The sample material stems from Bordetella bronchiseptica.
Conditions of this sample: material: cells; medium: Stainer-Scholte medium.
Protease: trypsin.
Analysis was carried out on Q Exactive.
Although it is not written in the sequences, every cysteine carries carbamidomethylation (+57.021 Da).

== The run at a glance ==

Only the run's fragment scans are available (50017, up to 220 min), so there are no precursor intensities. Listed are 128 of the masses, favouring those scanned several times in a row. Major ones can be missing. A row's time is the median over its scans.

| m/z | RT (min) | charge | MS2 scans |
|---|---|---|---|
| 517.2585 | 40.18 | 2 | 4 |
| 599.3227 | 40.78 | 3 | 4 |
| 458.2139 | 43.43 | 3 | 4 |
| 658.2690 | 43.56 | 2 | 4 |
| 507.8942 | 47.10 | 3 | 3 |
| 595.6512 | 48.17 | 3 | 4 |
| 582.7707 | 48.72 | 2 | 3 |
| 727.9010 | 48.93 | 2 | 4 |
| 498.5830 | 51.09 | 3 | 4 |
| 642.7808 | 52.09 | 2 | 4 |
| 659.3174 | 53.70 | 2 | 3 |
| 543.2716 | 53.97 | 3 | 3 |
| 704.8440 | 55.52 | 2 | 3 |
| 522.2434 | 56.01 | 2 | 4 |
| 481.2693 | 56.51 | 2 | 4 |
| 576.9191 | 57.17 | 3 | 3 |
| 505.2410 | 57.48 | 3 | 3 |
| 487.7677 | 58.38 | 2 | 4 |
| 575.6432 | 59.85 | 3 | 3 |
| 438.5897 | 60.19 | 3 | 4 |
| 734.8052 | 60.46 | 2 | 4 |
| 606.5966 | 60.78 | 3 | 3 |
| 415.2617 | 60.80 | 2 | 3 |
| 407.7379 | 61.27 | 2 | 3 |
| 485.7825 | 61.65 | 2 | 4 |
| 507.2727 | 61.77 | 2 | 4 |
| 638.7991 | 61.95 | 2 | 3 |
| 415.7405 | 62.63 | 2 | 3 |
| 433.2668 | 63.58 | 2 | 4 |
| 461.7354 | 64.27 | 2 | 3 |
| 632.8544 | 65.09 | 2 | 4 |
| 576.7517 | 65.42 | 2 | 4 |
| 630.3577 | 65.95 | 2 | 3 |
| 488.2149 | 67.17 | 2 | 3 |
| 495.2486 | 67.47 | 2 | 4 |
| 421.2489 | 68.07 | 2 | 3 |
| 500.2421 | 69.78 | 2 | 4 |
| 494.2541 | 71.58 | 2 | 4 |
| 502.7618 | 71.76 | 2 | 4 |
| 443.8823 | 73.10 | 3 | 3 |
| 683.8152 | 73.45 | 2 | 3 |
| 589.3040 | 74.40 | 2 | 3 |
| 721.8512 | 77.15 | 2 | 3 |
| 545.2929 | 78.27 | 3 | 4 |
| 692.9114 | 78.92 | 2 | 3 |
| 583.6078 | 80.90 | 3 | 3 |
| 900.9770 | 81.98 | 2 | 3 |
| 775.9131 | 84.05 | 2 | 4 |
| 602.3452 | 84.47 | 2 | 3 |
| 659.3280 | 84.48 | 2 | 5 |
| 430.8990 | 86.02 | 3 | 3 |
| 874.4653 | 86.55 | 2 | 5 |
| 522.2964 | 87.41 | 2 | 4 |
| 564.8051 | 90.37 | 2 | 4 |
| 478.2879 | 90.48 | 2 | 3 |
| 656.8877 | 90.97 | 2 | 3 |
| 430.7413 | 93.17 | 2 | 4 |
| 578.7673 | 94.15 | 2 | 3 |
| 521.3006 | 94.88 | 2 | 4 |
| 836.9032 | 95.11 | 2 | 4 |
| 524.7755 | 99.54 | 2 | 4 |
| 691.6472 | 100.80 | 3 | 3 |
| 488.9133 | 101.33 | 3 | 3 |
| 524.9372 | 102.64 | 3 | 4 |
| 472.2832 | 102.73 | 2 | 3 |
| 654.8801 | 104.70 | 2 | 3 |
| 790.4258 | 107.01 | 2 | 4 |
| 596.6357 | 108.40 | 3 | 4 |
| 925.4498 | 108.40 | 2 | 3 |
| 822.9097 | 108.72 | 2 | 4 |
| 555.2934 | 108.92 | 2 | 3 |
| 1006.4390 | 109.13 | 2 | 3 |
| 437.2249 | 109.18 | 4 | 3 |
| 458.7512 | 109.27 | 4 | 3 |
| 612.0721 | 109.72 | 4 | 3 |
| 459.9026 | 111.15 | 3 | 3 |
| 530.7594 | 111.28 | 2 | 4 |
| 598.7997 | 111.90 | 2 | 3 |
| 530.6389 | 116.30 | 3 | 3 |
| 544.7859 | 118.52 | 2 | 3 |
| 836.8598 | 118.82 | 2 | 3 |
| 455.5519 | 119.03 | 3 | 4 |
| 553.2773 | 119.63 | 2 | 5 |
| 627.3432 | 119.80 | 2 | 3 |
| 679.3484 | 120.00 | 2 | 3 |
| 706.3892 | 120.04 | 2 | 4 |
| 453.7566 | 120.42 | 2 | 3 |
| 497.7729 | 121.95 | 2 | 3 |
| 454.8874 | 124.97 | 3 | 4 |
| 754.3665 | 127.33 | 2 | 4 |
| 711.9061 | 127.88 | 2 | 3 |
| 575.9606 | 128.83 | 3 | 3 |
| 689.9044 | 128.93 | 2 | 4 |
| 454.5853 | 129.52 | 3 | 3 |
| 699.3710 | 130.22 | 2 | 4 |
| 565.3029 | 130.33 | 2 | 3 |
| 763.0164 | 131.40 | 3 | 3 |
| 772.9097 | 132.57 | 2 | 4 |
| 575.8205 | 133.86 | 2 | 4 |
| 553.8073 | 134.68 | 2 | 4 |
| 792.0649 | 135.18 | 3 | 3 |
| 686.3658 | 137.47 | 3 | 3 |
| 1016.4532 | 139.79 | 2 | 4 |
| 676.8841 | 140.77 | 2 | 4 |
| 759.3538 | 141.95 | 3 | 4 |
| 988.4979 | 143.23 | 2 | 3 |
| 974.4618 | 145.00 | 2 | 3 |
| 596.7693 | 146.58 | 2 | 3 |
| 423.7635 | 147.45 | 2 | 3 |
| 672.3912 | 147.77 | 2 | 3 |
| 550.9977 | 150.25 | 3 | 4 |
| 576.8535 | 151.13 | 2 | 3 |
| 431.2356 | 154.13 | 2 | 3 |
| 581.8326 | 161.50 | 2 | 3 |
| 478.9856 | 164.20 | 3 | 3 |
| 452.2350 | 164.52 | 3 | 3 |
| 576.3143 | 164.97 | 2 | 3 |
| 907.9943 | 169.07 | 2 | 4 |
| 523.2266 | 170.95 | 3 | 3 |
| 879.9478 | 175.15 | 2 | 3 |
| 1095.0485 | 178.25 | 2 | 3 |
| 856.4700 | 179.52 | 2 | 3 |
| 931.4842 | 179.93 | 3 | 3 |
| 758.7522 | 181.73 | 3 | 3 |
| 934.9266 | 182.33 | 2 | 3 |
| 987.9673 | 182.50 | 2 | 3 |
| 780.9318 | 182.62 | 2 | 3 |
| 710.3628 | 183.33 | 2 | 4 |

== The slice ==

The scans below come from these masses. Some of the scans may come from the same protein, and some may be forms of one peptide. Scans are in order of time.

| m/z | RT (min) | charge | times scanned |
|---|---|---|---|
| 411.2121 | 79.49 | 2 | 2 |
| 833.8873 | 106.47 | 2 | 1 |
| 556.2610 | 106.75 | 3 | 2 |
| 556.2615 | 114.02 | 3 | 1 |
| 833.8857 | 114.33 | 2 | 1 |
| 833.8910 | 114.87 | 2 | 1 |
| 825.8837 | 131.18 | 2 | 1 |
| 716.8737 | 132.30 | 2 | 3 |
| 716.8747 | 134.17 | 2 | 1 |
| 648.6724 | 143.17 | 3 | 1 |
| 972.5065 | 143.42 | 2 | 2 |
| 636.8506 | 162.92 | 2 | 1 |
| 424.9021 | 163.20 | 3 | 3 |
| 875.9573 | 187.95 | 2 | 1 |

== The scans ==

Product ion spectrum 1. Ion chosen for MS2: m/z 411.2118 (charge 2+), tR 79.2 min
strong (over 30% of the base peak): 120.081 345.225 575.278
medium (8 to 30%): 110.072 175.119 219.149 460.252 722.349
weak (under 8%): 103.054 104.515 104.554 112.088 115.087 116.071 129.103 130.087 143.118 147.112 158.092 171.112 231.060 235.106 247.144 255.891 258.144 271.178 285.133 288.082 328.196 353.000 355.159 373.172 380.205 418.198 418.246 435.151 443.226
Leading candidate: VFDDGIR, probability 99%
Interpreted peaks:
mz,ion
112.09,Imm-R-NH3
120.08,Imm-F
143.12,internal GI-CO
158.09,y1-NH3
171.11,internal GI
175.12,y1
219.15,a2
231.06,internal DD
247.14,b2
271.18,y2-NH3
288.08,internal DDG
328.20,y3-NH3
345.23,y3
435.15,internal FDDG
443.23,y4-NH3
460.25,y4
575.28,y5
722.35,y6

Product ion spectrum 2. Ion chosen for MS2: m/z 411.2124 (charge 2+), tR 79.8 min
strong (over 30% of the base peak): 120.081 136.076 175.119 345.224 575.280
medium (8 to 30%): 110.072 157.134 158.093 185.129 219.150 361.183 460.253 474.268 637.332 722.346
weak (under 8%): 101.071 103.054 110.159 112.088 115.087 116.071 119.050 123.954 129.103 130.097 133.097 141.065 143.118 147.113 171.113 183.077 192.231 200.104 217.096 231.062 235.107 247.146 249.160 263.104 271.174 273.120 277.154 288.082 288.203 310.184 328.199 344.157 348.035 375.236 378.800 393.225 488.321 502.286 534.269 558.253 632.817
Same precursor as scan 1. Shared peaks include that scan's b2, y1, y3, y4, y5 and y6.
Leading candidate: VFDDGIR, probability 99%
Interpreted peaks:
mz,ion
112.09,Imm-R-NH3
120.08,Imm-F
143.12,internal GI-CO
158.09,y1-NH3
171.11,internal GI
175.12,y1
219.15,a2
231.06,internal DD
235.11,internal FD-CO
247.15,b2
263.10,internal FD
271.17,y2-NH3
288.08,internal DDG
288.20,y2
328.20,y3-NH3
344.16,b3-H2O
345.22,y3
460.25,y4
558.25,y5-NH3
575.28,y5
722.35,y6

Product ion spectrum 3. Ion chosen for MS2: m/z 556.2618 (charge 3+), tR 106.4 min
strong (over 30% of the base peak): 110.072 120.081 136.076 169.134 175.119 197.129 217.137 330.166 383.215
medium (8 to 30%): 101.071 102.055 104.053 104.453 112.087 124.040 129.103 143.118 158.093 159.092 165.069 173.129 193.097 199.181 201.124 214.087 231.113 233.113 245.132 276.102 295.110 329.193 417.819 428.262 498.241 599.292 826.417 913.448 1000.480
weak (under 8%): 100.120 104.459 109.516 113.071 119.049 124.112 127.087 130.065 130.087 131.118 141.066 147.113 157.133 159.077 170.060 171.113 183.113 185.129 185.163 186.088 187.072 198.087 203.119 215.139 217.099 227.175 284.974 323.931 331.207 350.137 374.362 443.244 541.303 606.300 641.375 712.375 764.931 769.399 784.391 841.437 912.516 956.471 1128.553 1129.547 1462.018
Leading candidate: LMFM[Oxidation]QSSGGLTDAHR, probability 98%
Interpreted peaks:
mz,ion
101.07,Imm-Q
104.05,Imm-M
110.07,Imm-H
112.09,Imm-R-NH3
120.08,Imm-F
158.09,y1-NH3
175.12,y1
217.14,a2
245.13,b2
330.17,internal LTD
383.22,y3
498.24,y4
599.29,y5
712.38,y6
769.40,y7
826.42,y8
913.45,y9
1000.48,y10

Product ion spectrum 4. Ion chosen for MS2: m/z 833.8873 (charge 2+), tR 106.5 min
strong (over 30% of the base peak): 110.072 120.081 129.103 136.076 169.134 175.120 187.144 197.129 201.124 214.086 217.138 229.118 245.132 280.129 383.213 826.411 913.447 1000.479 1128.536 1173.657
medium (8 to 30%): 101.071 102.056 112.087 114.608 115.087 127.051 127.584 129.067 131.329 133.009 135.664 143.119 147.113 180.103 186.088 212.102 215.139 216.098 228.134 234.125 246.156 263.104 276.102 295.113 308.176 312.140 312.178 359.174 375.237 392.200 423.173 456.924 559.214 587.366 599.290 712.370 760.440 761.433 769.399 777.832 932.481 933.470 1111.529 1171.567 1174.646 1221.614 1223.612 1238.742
The same neutral mass as scan 3, in a different charge state and at about the same time. Recurring here: scan 3's y1, y3, y5, y6, y7, y8, y9 and y10.
Leading candidate: LMFM[Oxidation]QSSGGLTDAHR, probability 99%
Interpreted peaks:
mz,ion
101.07,Imm-Q
110.07,Imm-H
112.09,Imm-R-NH3
120.08,Imm-F
175.12,y1
217.14,a2
228.13,internal GGL
245.13,b2
312.18,y2
383.21,y3
392.20,b3
599.29,y5
712.37,y6
769.40,y7
826.41,y8
913.45,y9
1000.48,y10
1128.54,y11

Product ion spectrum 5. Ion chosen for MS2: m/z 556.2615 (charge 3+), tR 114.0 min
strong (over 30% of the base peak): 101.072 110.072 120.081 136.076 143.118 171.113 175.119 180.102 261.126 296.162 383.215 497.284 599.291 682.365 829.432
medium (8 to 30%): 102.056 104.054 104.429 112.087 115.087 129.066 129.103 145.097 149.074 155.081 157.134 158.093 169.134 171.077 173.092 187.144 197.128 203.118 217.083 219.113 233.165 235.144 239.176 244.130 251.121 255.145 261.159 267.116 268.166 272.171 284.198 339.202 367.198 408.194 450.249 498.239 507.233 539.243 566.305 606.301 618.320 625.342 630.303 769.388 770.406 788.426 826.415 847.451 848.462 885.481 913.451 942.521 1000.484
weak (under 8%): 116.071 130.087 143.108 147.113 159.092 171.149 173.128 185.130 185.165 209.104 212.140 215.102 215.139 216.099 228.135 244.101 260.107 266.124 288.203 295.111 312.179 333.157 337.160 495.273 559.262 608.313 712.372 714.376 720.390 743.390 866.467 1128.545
The same precursor as scan 3, but 8 min later. A modification may sit on another residue here, which would move the fragments between the two sites. Shared peaks include that scan's y3, y4, y5, y6, y7, y8, y9 and y10.
Leading candidate: LM[Oxidation]FMQSSGGLTDAHR, probability 99%
Interpreted peaks:
mz,ion
101.07,Imm-Q
104.05,Imm-M
110.07,Imm-H
112.09,Imm-R-NH3
120.08,Imm-F
158.09,y1-NH3
175.12,y1
197.13,b2-CH4SO
228.14,internal GGL
261.13,b2
312.18,y2
383.22,y3
408.19,b3
498.24,y4
539.24,b4
599.29,y5
630.30,y12^2
712.37,y6
769.39,y7
826.42,y8
913.45,y9
1000.48,y10
1128.55,y11
Looks chimeric with: AVLFGQPGAPR, charge 2, m/z 556.81; its peaks: b2 171.11, y2 272.17, b3 284.20, y5 497.28, y6 625.34, y7 682.37, y8 829.43, y9 942.52

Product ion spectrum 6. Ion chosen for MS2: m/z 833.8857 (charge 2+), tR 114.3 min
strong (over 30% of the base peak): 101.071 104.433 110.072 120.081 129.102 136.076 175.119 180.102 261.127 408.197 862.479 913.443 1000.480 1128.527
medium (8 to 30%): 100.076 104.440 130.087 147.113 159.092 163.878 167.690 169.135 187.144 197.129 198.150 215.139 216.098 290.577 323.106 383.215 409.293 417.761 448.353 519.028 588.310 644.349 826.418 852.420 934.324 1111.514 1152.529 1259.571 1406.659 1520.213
The same precursor as scan 4, but 8 min later. A modification may sit on another residue here, which would move the fragments between the two sites. Recurring here: that scan's y1, y3, y8, y9, y10 and y11.
Leading candidate: LM[Oxidation]FMQSSGGLTDAHR, probability 99%
Interpreted peaks:
mz,ion
101.07,Imm-Q
110.07,Imm-H
120.08,Imm-F
175.12,y1
187.14,internal LT-CO
197.13,b2-CH4SO
215.14,internal LT
216.10,internal QS
261.13,b2
383.22,y3
408.20,b3
826.42,y8
913.44,y9
1000.48,y10
1111.51,y11-NH3
1128.53,y11
1259.57,y12
1406.66,y13

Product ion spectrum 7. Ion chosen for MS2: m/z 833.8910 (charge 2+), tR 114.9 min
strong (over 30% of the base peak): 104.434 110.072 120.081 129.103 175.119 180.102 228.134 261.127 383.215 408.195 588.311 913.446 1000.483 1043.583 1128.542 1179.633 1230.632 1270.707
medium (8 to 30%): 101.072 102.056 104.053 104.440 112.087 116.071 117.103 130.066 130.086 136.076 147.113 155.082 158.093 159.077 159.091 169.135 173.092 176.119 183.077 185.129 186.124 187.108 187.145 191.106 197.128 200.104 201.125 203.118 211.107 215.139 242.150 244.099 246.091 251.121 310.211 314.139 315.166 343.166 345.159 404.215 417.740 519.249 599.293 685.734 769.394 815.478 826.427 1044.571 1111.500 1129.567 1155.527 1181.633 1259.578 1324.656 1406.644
The same neutral mass as scan 3, in a different charge state, but 8 min later. A modification may sit on another residue here, which would move the fragments between the two sites. Shared peaks include that scan's y1, y3, y5, y7, y8, y9 and y10.
Leading candidate: LM[Oxidation]FMQSSGGLTDAHR, probability 99%
Interpreted peaks:
mz,ion
101.07,Imm-Q
104.05,Imm-M
110.07,Imm-H
112.09,Imm-R-NH3
120.08,Imm-F
158.09,y1-NH3
175.12,y1
197.13,b2-CH4SO
228.13,internal GGL
261.13,b2
315.17,internal SGGL
383.22,y3
408.20,b3
599.29,y5
769.39,y7
826.43,y8
913.45,y9
1000.48,y10
1111.50,y11-NH3
1128.54,y11
1259.58,y12
1406.64,y13

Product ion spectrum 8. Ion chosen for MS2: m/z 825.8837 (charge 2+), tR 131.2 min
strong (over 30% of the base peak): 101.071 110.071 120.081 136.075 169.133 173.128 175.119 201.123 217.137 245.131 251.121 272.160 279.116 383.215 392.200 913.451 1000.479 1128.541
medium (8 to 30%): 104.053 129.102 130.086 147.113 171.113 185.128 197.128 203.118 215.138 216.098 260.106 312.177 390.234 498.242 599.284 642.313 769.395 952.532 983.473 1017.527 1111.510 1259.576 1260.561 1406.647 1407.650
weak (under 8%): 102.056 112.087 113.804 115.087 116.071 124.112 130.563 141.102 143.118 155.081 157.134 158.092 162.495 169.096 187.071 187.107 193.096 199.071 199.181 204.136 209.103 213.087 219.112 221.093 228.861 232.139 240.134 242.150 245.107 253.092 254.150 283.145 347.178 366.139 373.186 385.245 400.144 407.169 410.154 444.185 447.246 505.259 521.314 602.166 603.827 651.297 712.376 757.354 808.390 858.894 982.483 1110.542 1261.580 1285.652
Against scan 6, the neutral mass is about 16.00 Da lighter. Recurring here: that scan's y1, y3, y9, y10, y11, y12 and y13. Shifted by that mass: scan 6's b3 to 392.20.
Leading candidate: LMFMQSSGGLTDAHR, probability 90%
Interpreted peaks:
mz,ion
101.07,Imm-Q
104.05,Imm-M
110.07,Imm-H
112.09,Imm-R-NH3
120.08,Imm-F
143.12,internal GL-CO
158.09,y1-NH3
171.11,internal GL
175.12,y1
187.07,internal DA
197.13,internal LT-H2O
209.10,internal AH
215.14,internal LT
216.10,internal QS
217.14,a2
245.13,b2
251.12,internal MF-CO
254.15,internal GLT-H2O
260.11,internal MQ
272.16,internal GLT
279.12,internal MF
312.18,y2
383.22,y3
392.20,b3
410.15,internal MFM
498.24,y4
599.28,y5
651.30,b5
712.38,y6
769.40,y7
913.45,y9
1000.48,y10
1111.51,y11-NH3
1128.54,y11
1259.58,y12
1406.65,y13
1407.65,y13 M+1

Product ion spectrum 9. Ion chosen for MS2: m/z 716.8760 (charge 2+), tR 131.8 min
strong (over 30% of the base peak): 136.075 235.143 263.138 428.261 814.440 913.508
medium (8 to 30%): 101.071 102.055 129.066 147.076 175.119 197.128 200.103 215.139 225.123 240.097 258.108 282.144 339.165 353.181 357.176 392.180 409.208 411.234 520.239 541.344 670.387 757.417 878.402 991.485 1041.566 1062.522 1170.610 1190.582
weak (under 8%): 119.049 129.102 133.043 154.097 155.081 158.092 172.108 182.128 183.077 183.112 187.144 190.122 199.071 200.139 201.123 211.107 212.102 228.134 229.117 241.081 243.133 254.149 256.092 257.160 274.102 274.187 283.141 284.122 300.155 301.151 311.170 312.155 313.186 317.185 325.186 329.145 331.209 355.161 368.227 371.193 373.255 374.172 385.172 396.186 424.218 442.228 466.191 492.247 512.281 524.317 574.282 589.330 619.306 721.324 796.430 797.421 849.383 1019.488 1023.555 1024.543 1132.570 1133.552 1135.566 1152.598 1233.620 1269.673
Leading candidate: YVEQVGSELPGVR, probability 99%
Interpreted peaks:
mz,ion
101.07,Imm-Q
102.06,Imm-E
136.08,Imm-Y
155.08,internal PG
158.09,y1-NH3
175.12,y1
200.14,internal QV-CO
201.12,internal VE-CO
211.11,internal VE-H2O
228.13,internal QV
229.12,internal VE
235.14,a2
240.10,internal EQ-H2O
254.15,internal PGV
256.09,internal GSE-H2O
257.16,y2-NH3
258.11,internal EQ
263.14,b2
274.10,internal GSE
274.19,y2
331.21,y3
339.17,internal VEQ-H2O
357.18,internal VEQ
374.17,b3-H2O
392.18,b3
411.23,y4-NH3
428.26,y4
492.25,a4
512.28,y10-H2O^2
520.24,b4
524.32,y5-NH3
541.34,y5
619.31,b5
670.39,y6
757.42,y7
796.43,y8-H2O
814.44,y8
913.51,y9
1023.56,y10-H2O
1024.54,y10-NH3
1041.57,y10
1152.60,y11-H2O
1170.61,y11
1269.67,y12
Looks chimeric with: EIGAALCESEVVR, charge 2, m/z 716.86; its peaks: b2 243.13, b3 300.16, b4 371.19, y3 373.26, b5 442.23, y5 589.33, y7 878.40, y8 991.49, y9 1062.52, y10 1133.55, y11 1190.58

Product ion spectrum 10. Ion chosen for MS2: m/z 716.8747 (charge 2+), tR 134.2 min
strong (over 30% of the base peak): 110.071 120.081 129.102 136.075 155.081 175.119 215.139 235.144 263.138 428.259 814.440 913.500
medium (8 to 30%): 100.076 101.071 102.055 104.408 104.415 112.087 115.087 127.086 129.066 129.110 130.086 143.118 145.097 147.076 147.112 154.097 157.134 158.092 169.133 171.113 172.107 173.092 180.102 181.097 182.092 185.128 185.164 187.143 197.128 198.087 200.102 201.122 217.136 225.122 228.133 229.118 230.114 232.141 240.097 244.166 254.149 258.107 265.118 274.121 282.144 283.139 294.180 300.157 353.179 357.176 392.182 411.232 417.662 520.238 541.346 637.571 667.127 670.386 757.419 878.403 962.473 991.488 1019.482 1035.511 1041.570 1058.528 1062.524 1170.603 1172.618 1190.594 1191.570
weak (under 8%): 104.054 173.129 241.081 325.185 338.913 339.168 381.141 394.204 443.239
The same precursor as scan 9, but 2 min later. Recurring here: scan 9's y4, y5, y6, y7, y8, y9, y10 and y11.
Leading candidate: YVEQVGSELPGVR, probability 99%
Interpreted peaks:
mz,ion
101.07,Imm-Q
102.06,Imm-E
112.09,Imm-R-NH3
136.08,Imm-Y
158.09,y1-NH3
175.12,y1
235.14,a2
254.15,internal PGV
263.14,b2
339.17,internal VEQ-H2O
357.18,internal VEQ
392.18,b3
411.23,y4-NH3
428.26,y4
520.24,b4
541.35,y5
670.39,y6
757.42,y7
814.44,y8
913.50,y9
1041.57,y10
1170.60,y11

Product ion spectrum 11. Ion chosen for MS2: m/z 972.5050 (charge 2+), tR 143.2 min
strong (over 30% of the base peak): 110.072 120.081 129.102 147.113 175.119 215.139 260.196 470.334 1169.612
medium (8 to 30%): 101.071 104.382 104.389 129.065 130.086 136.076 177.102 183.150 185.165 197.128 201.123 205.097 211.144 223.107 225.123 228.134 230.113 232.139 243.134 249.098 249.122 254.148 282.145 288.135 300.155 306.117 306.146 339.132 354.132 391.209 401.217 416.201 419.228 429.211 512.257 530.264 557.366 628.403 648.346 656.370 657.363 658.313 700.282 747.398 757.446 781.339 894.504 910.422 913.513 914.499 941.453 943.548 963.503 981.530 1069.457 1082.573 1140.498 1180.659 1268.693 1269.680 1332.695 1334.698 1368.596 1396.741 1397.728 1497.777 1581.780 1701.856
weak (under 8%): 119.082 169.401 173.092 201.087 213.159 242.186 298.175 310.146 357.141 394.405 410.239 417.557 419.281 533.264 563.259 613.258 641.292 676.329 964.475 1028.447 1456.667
Leading candidate: EIGFTQVSTSHEASPLIK, probability 99%
Interpreted peaks:
mz,ion
101.07,Imm-Q
110.07,Imm-H
120.08,Imm-F
129.10,y1-H2O
130.09,y1-NH3
147.11,y1
173.09,internal EA-CO
177.10,internal GF-CO
183.15,internal PL-CO
201.09,internal EA
205.10,internal GF
211.14,internal PL
215.14,a2
225.12,b2-H2O
228.13,internal QV
230.11,internal TQ
242.19,y2-H2O
243.13,b2
249.12,internal FT
260.20,y2
282.15,b3-H2O
288.14,internal GFT-H2O
298.18,internal SPL
300.16,b3
306.15,internal GFT
419.23,internal IGFT
429.21,b4-H2O
470.33,y4
530.26,b5-H2O
557.37,y5
628.40,y6
658.31,b6-H2O
676.33,b6
757.45,y7
894.50,y8
963.50,parent-H2O^2
981.53,y9
1082.57,y10
1169.61,y11
1268.69,y12
1396.74,y13
1456.67,b14-H2O
1497.78,y14

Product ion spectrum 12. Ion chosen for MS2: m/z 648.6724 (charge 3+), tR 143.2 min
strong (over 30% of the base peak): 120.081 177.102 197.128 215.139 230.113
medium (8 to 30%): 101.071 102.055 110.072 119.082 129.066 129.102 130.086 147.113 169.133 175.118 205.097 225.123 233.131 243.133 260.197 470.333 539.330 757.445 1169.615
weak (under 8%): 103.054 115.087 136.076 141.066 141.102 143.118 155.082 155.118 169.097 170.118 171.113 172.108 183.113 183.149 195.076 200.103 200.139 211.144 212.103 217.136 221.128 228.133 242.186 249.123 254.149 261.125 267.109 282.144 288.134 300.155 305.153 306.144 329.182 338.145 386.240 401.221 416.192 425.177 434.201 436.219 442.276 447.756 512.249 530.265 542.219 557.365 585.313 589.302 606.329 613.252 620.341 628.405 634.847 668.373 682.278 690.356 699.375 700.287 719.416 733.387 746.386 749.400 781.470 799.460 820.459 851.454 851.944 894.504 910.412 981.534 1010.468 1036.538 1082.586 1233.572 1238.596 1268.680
The same neutral mass as scan 11, at another charge and at about the same time. Recurring here: scan 11's y5, y6, y7, y8, y9, y10, y11 and y12.
Leading candidate: EIGFTQVSTSHEASPLIK, probability 99%
Interpreted peaks:
mz,ion
101.07,Imm-Q
102.06,a1
110.07,Imm-H
120.08,Imm-F
129.10,y1-H2O
130.09,y1-NH3
143.12,internal IG-CO
147.11,y1
171.11,internal IG
177.10,internal GF-CO
183.15,internal PL-CO
200.14,internal QV-CO
205.10,internal GF
211.14,internal PL
212.10,internal TQ-H2O
215.14,a2
221.13,internal FT-CO
225.12,b2-H2O
228.13,internal QV
230.11,internal TQ
242.19,y2-H2O
243.13,b2
249.12,internal FT
260.20,y2
267.11,internal HE
282.14,b3-H2O
288.13,internal GFT-H2O
300.16,b3
306.14,internal GFT
329.18,internal TQV
338.15,internal HEA
425.18,internal SHEA
434.20,internal GFTQ
447.76,y8^2
470.33,y4
530.27,b5-H2O
557.37,y5
585.31,y11^2
628.41,y6
634.85,y12^2
690.36,y13-NH3^2
749.40,y14^2
757.45,y7
894.50,y8
981.53,y9
1082.59,y10
1169.62,y11
1268.68,y12
Looks chimeric with: M[Oxidation]LDTTVALMSAK, charge 2, m/z 648.83; its peaks: b2 261.13, y4 436.22, y6 620.34, y7 719.42, y8 820.46, y10 1036.54

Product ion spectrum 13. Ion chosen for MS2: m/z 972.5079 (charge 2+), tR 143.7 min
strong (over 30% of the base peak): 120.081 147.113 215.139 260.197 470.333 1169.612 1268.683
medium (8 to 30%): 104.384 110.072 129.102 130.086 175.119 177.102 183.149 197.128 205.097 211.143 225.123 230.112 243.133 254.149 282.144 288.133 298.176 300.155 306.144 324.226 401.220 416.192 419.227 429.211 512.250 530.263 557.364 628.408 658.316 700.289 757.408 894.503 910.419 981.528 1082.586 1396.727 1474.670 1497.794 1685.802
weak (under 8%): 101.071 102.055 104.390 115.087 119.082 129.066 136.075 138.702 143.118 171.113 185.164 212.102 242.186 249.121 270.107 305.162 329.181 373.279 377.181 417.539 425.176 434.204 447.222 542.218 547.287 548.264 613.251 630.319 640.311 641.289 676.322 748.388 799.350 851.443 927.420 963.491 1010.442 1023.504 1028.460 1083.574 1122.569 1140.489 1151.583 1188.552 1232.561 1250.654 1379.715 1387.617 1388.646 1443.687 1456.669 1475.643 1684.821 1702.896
The same precursor as scan 11. The peaks in common include scan 11's y6, y8, y9, y10, y11, y12, y13 and y14.
Leading candidate: EIGFTQVSTSHEASPLIK, probability 99%
Interpreted peaks:
mz,ion
101.07,Imm-Q
102.06,a1
110.07,Imm-H
120.08,Imm-F
129.10,y1-H2O
130.09,y1-NH3
143.12,internal IG-CO
147.11,y1
171.11,internal IG
177.10,internal GF-CO
183.15,internal PL-CO
205.10,internal GF
211.14,internal PL
212.10,internal TQ-H2O
215.14,a2
225.12,b2-H2O
230.11,internal TQ
242.19,y2-H2O
243.13,b2
249.12,internal FT
260.20,y2
282.14,b3-H2O
288.13,internal GFT-H2O
298.18,internal SPL
300.16,b3
306.14,internal GFT
324.23,internal PLI
329.18,internal TQV
373.28,y3
377.18,internal FTQ
419.23,a4
425.18,internal SHEA
429.21,b4-H2O
434.20,internal GFTQ
447.22,b4
470.33,y4
530.26,b5-H2O
548.26,b5
557.36,y5
628.41,y6
658.32,b6-H2O
676.32,b6
851.44,y16^2
894.50,y8
963.49,b9
981.53,y9
1082.59,y10
1151.58,y11-H2O
1169.61,y11
1250.65,y12-H2O
1268.68,y12
1379.72,y13-NH3
1396.73,y13
1456.67,b14-H2O
1474.67,b14
1497.79,y14
1684.82,b16

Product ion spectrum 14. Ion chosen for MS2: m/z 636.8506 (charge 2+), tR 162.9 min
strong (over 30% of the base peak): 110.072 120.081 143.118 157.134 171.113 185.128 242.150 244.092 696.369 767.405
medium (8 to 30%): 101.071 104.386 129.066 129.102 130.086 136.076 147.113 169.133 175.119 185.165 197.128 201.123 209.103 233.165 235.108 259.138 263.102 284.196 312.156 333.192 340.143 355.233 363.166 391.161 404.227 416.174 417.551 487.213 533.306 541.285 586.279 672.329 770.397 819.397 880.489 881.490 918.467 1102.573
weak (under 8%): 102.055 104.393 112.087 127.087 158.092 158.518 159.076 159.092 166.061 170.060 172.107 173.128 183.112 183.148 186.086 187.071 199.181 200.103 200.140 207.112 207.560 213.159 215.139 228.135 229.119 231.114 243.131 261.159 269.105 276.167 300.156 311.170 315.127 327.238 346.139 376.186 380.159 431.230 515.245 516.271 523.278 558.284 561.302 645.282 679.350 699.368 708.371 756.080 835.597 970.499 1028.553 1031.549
Leading candidate: AVAIVFMHAWK, probability 99%
Interpreted peaks:
mz,ion
110.07,Imm-H
120.08,Imm-F
129.10,y1-H2O
130.09,y1-NH3
143.12,a2
147.11,y1
159.09,Imm-W
171.11,b2
242.15,b3
284.20,internal VAI
327.24,a4
333.19,y2
340.14,internal MHA
355.23,b4
404.23,y3
416.17,internal FMH
487.21,internal FMHA
515.25,internal VFMH
523.28,y4-H2O
541.29,y4
672.33,y5
819.40,y6
918.47,y7
1031.55,y8
Looks chimeric with: GADFLAYGSITR, charge 2, m/z 635.82; its peaks: b2 129.07, y1 175.12, b3 244.09, y2 276.17, b4 391.16, y5 533.31, y6 696.37, y7 767.41, y8 880.49

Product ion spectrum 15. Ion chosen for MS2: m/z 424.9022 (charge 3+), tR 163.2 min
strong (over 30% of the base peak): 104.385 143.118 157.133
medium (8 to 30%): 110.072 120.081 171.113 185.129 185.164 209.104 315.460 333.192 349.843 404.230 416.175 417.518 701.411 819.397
Same neutral mass as scan 14, in a different charge state and at about the same time. The peaks in common include that scan's b2, y2, y3 and y6.
Leading candidate: AVAIVFMHAWK, probability 90%
Interpreted peaks:
mz,ion
110.07,Imm-H
120.08,Imm-F
143.12,a2
157.13,internal AI-CO
171.11,b2
185.13,internal AI
209.10,internal HA
333.19,y2
404.23,y3
416.18,internal FMH
819.40,y6

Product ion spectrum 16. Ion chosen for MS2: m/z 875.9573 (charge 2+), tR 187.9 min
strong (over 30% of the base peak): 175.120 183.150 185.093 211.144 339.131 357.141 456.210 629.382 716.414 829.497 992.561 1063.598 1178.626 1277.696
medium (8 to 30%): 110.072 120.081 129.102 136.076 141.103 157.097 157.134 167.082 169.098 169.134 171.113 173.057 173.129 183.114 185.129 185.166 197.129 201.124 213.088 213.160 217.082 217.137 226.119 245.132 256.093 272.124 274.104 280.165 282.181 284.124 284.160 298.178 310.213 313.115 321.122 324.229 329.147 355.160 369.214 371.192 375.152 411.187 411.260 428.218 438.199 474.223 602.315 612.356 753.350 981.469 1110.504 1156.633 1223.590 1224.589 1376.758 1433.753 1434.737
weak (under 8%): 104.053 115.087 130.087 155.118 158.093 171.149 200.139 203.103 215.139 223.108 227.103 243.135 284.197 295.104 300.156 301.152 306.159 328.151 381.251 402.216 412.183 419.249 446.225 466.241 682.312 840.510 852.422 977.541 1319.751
Leading candidate: GDTTVVDAYLSPILMR, probability 99%
Interpreted peaks:
mz,ion
104.05,Imm-M
136.08,Imm-Y
157.10,internal SP-CO
158.09,y1-NH3
167.08,internal SP-H2O
173.06,b2
173.13,internal TV-CO
175.12,y1
183.11,internal TV-H2O
183.15,internal PI-CO
185.09,internal SP
201.12,internal TV
203.10,internal TT
211.14,internal PI
217.08,internal DT
217.14,internal LM-CO
245.13,internal LM
256.09,b3-H2O
274.10,b3
280.17,internal LSP-H2O
298.18,internal LSP
306.16,y2
324.23,internal PIL
357.14,b4-H2O
375.15,b4
402.22,y3-NH3
411.26,internal LSPI
419.25,y3
446.23,a5
456.21,b5-H2O
474.22,b5
612.36,y5-NH3
629.38,y5
716.41,y6
829.50,y7
992.56,y8
1063.60,y9
1178.63,y10
1277.70,y11
1376.76,y12

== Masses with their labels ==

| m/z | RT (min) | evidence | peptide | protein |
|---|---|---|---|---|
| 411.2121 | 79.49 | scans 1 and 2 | VFDDGIR | Hydantoinase B/oxoprolinase (A0ABR4RJK1) |
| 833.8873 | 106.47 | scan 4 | LMFM[Oxidation]QSSGGLTDAHR | Hydantoinase B/oxoprolinase (A0ABR4RJK1) |
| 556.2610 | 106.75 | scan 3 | LMFM[Oxidation]QSSGGLTDAHR | Hydantoinase B/oxoprolinase (A0ABR4RJK1) |
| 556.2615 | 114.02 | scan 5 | LM[Oxidation]FMQSSGGLTDAHR | Hydantoinase B/oxoprolinase (A0ABR4RJK1) |
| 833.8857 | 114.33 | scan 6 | LM[Oxidation]FMQSSGGLTDAHR | Hydantoinase B/oxoprolinase (A0ABR4RJK1) |
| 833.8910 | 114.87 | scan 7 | LM[Oxidation]FMQSSGGLTDAHR | Hydantoinase B/oxoprolinase (A0ABR4RJK1) |
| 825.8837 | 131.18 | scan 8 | LMFMQSSGGLTDAHR | Hydantoinase B/oxoprolinase (A0ABR4RJK1) |
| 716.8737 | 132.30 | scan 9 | YVEQVGSELPGVR | Hydantoinase B/oxoprolinase (A0ABR4RJK1) |
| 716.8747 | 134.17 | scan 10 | YVEQVGSELPGVR | Hydantoinase B/oxoprolinase (A0ABR4RJK1) |
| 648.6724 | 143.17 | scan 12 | EIGFTQVSTSHEASPLIK | Hydantoinase B/oxoprolinase (A0ABR4RJK1) |
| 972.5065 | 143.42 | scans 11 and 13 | EIGFTQVSTSHEASPLIK | Hydantoinase B/oxoprolinase (A0ABR4RJK1) |
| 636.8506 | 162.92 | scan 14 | AVAIVFMHAWK | Hydantoinase B/oxoprolinase (A0ABR4RJK1) |
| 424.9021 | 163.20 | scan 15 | AVAIVFMHAWK | Hydantoinase B/oxoprolinase (A0ABR4RJK1) |
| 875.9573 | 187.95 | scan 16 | GDTTVVDAYLSPILMR | Hydantoinase B/oxoprolinase (A0ABR4RJK1) |

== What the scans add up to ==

- Scans 1, 2, 3, 4, 5, 6, 7, 8, 9, 10, 11, 12, 13, 14, 15 and 16: 6 peptides of Hydantoinase B/oxoprolinase (L490_2794, A0ABR4RJK1). These scans cover residues 151-168, 182-199 and 204-247 of its 1207 residues.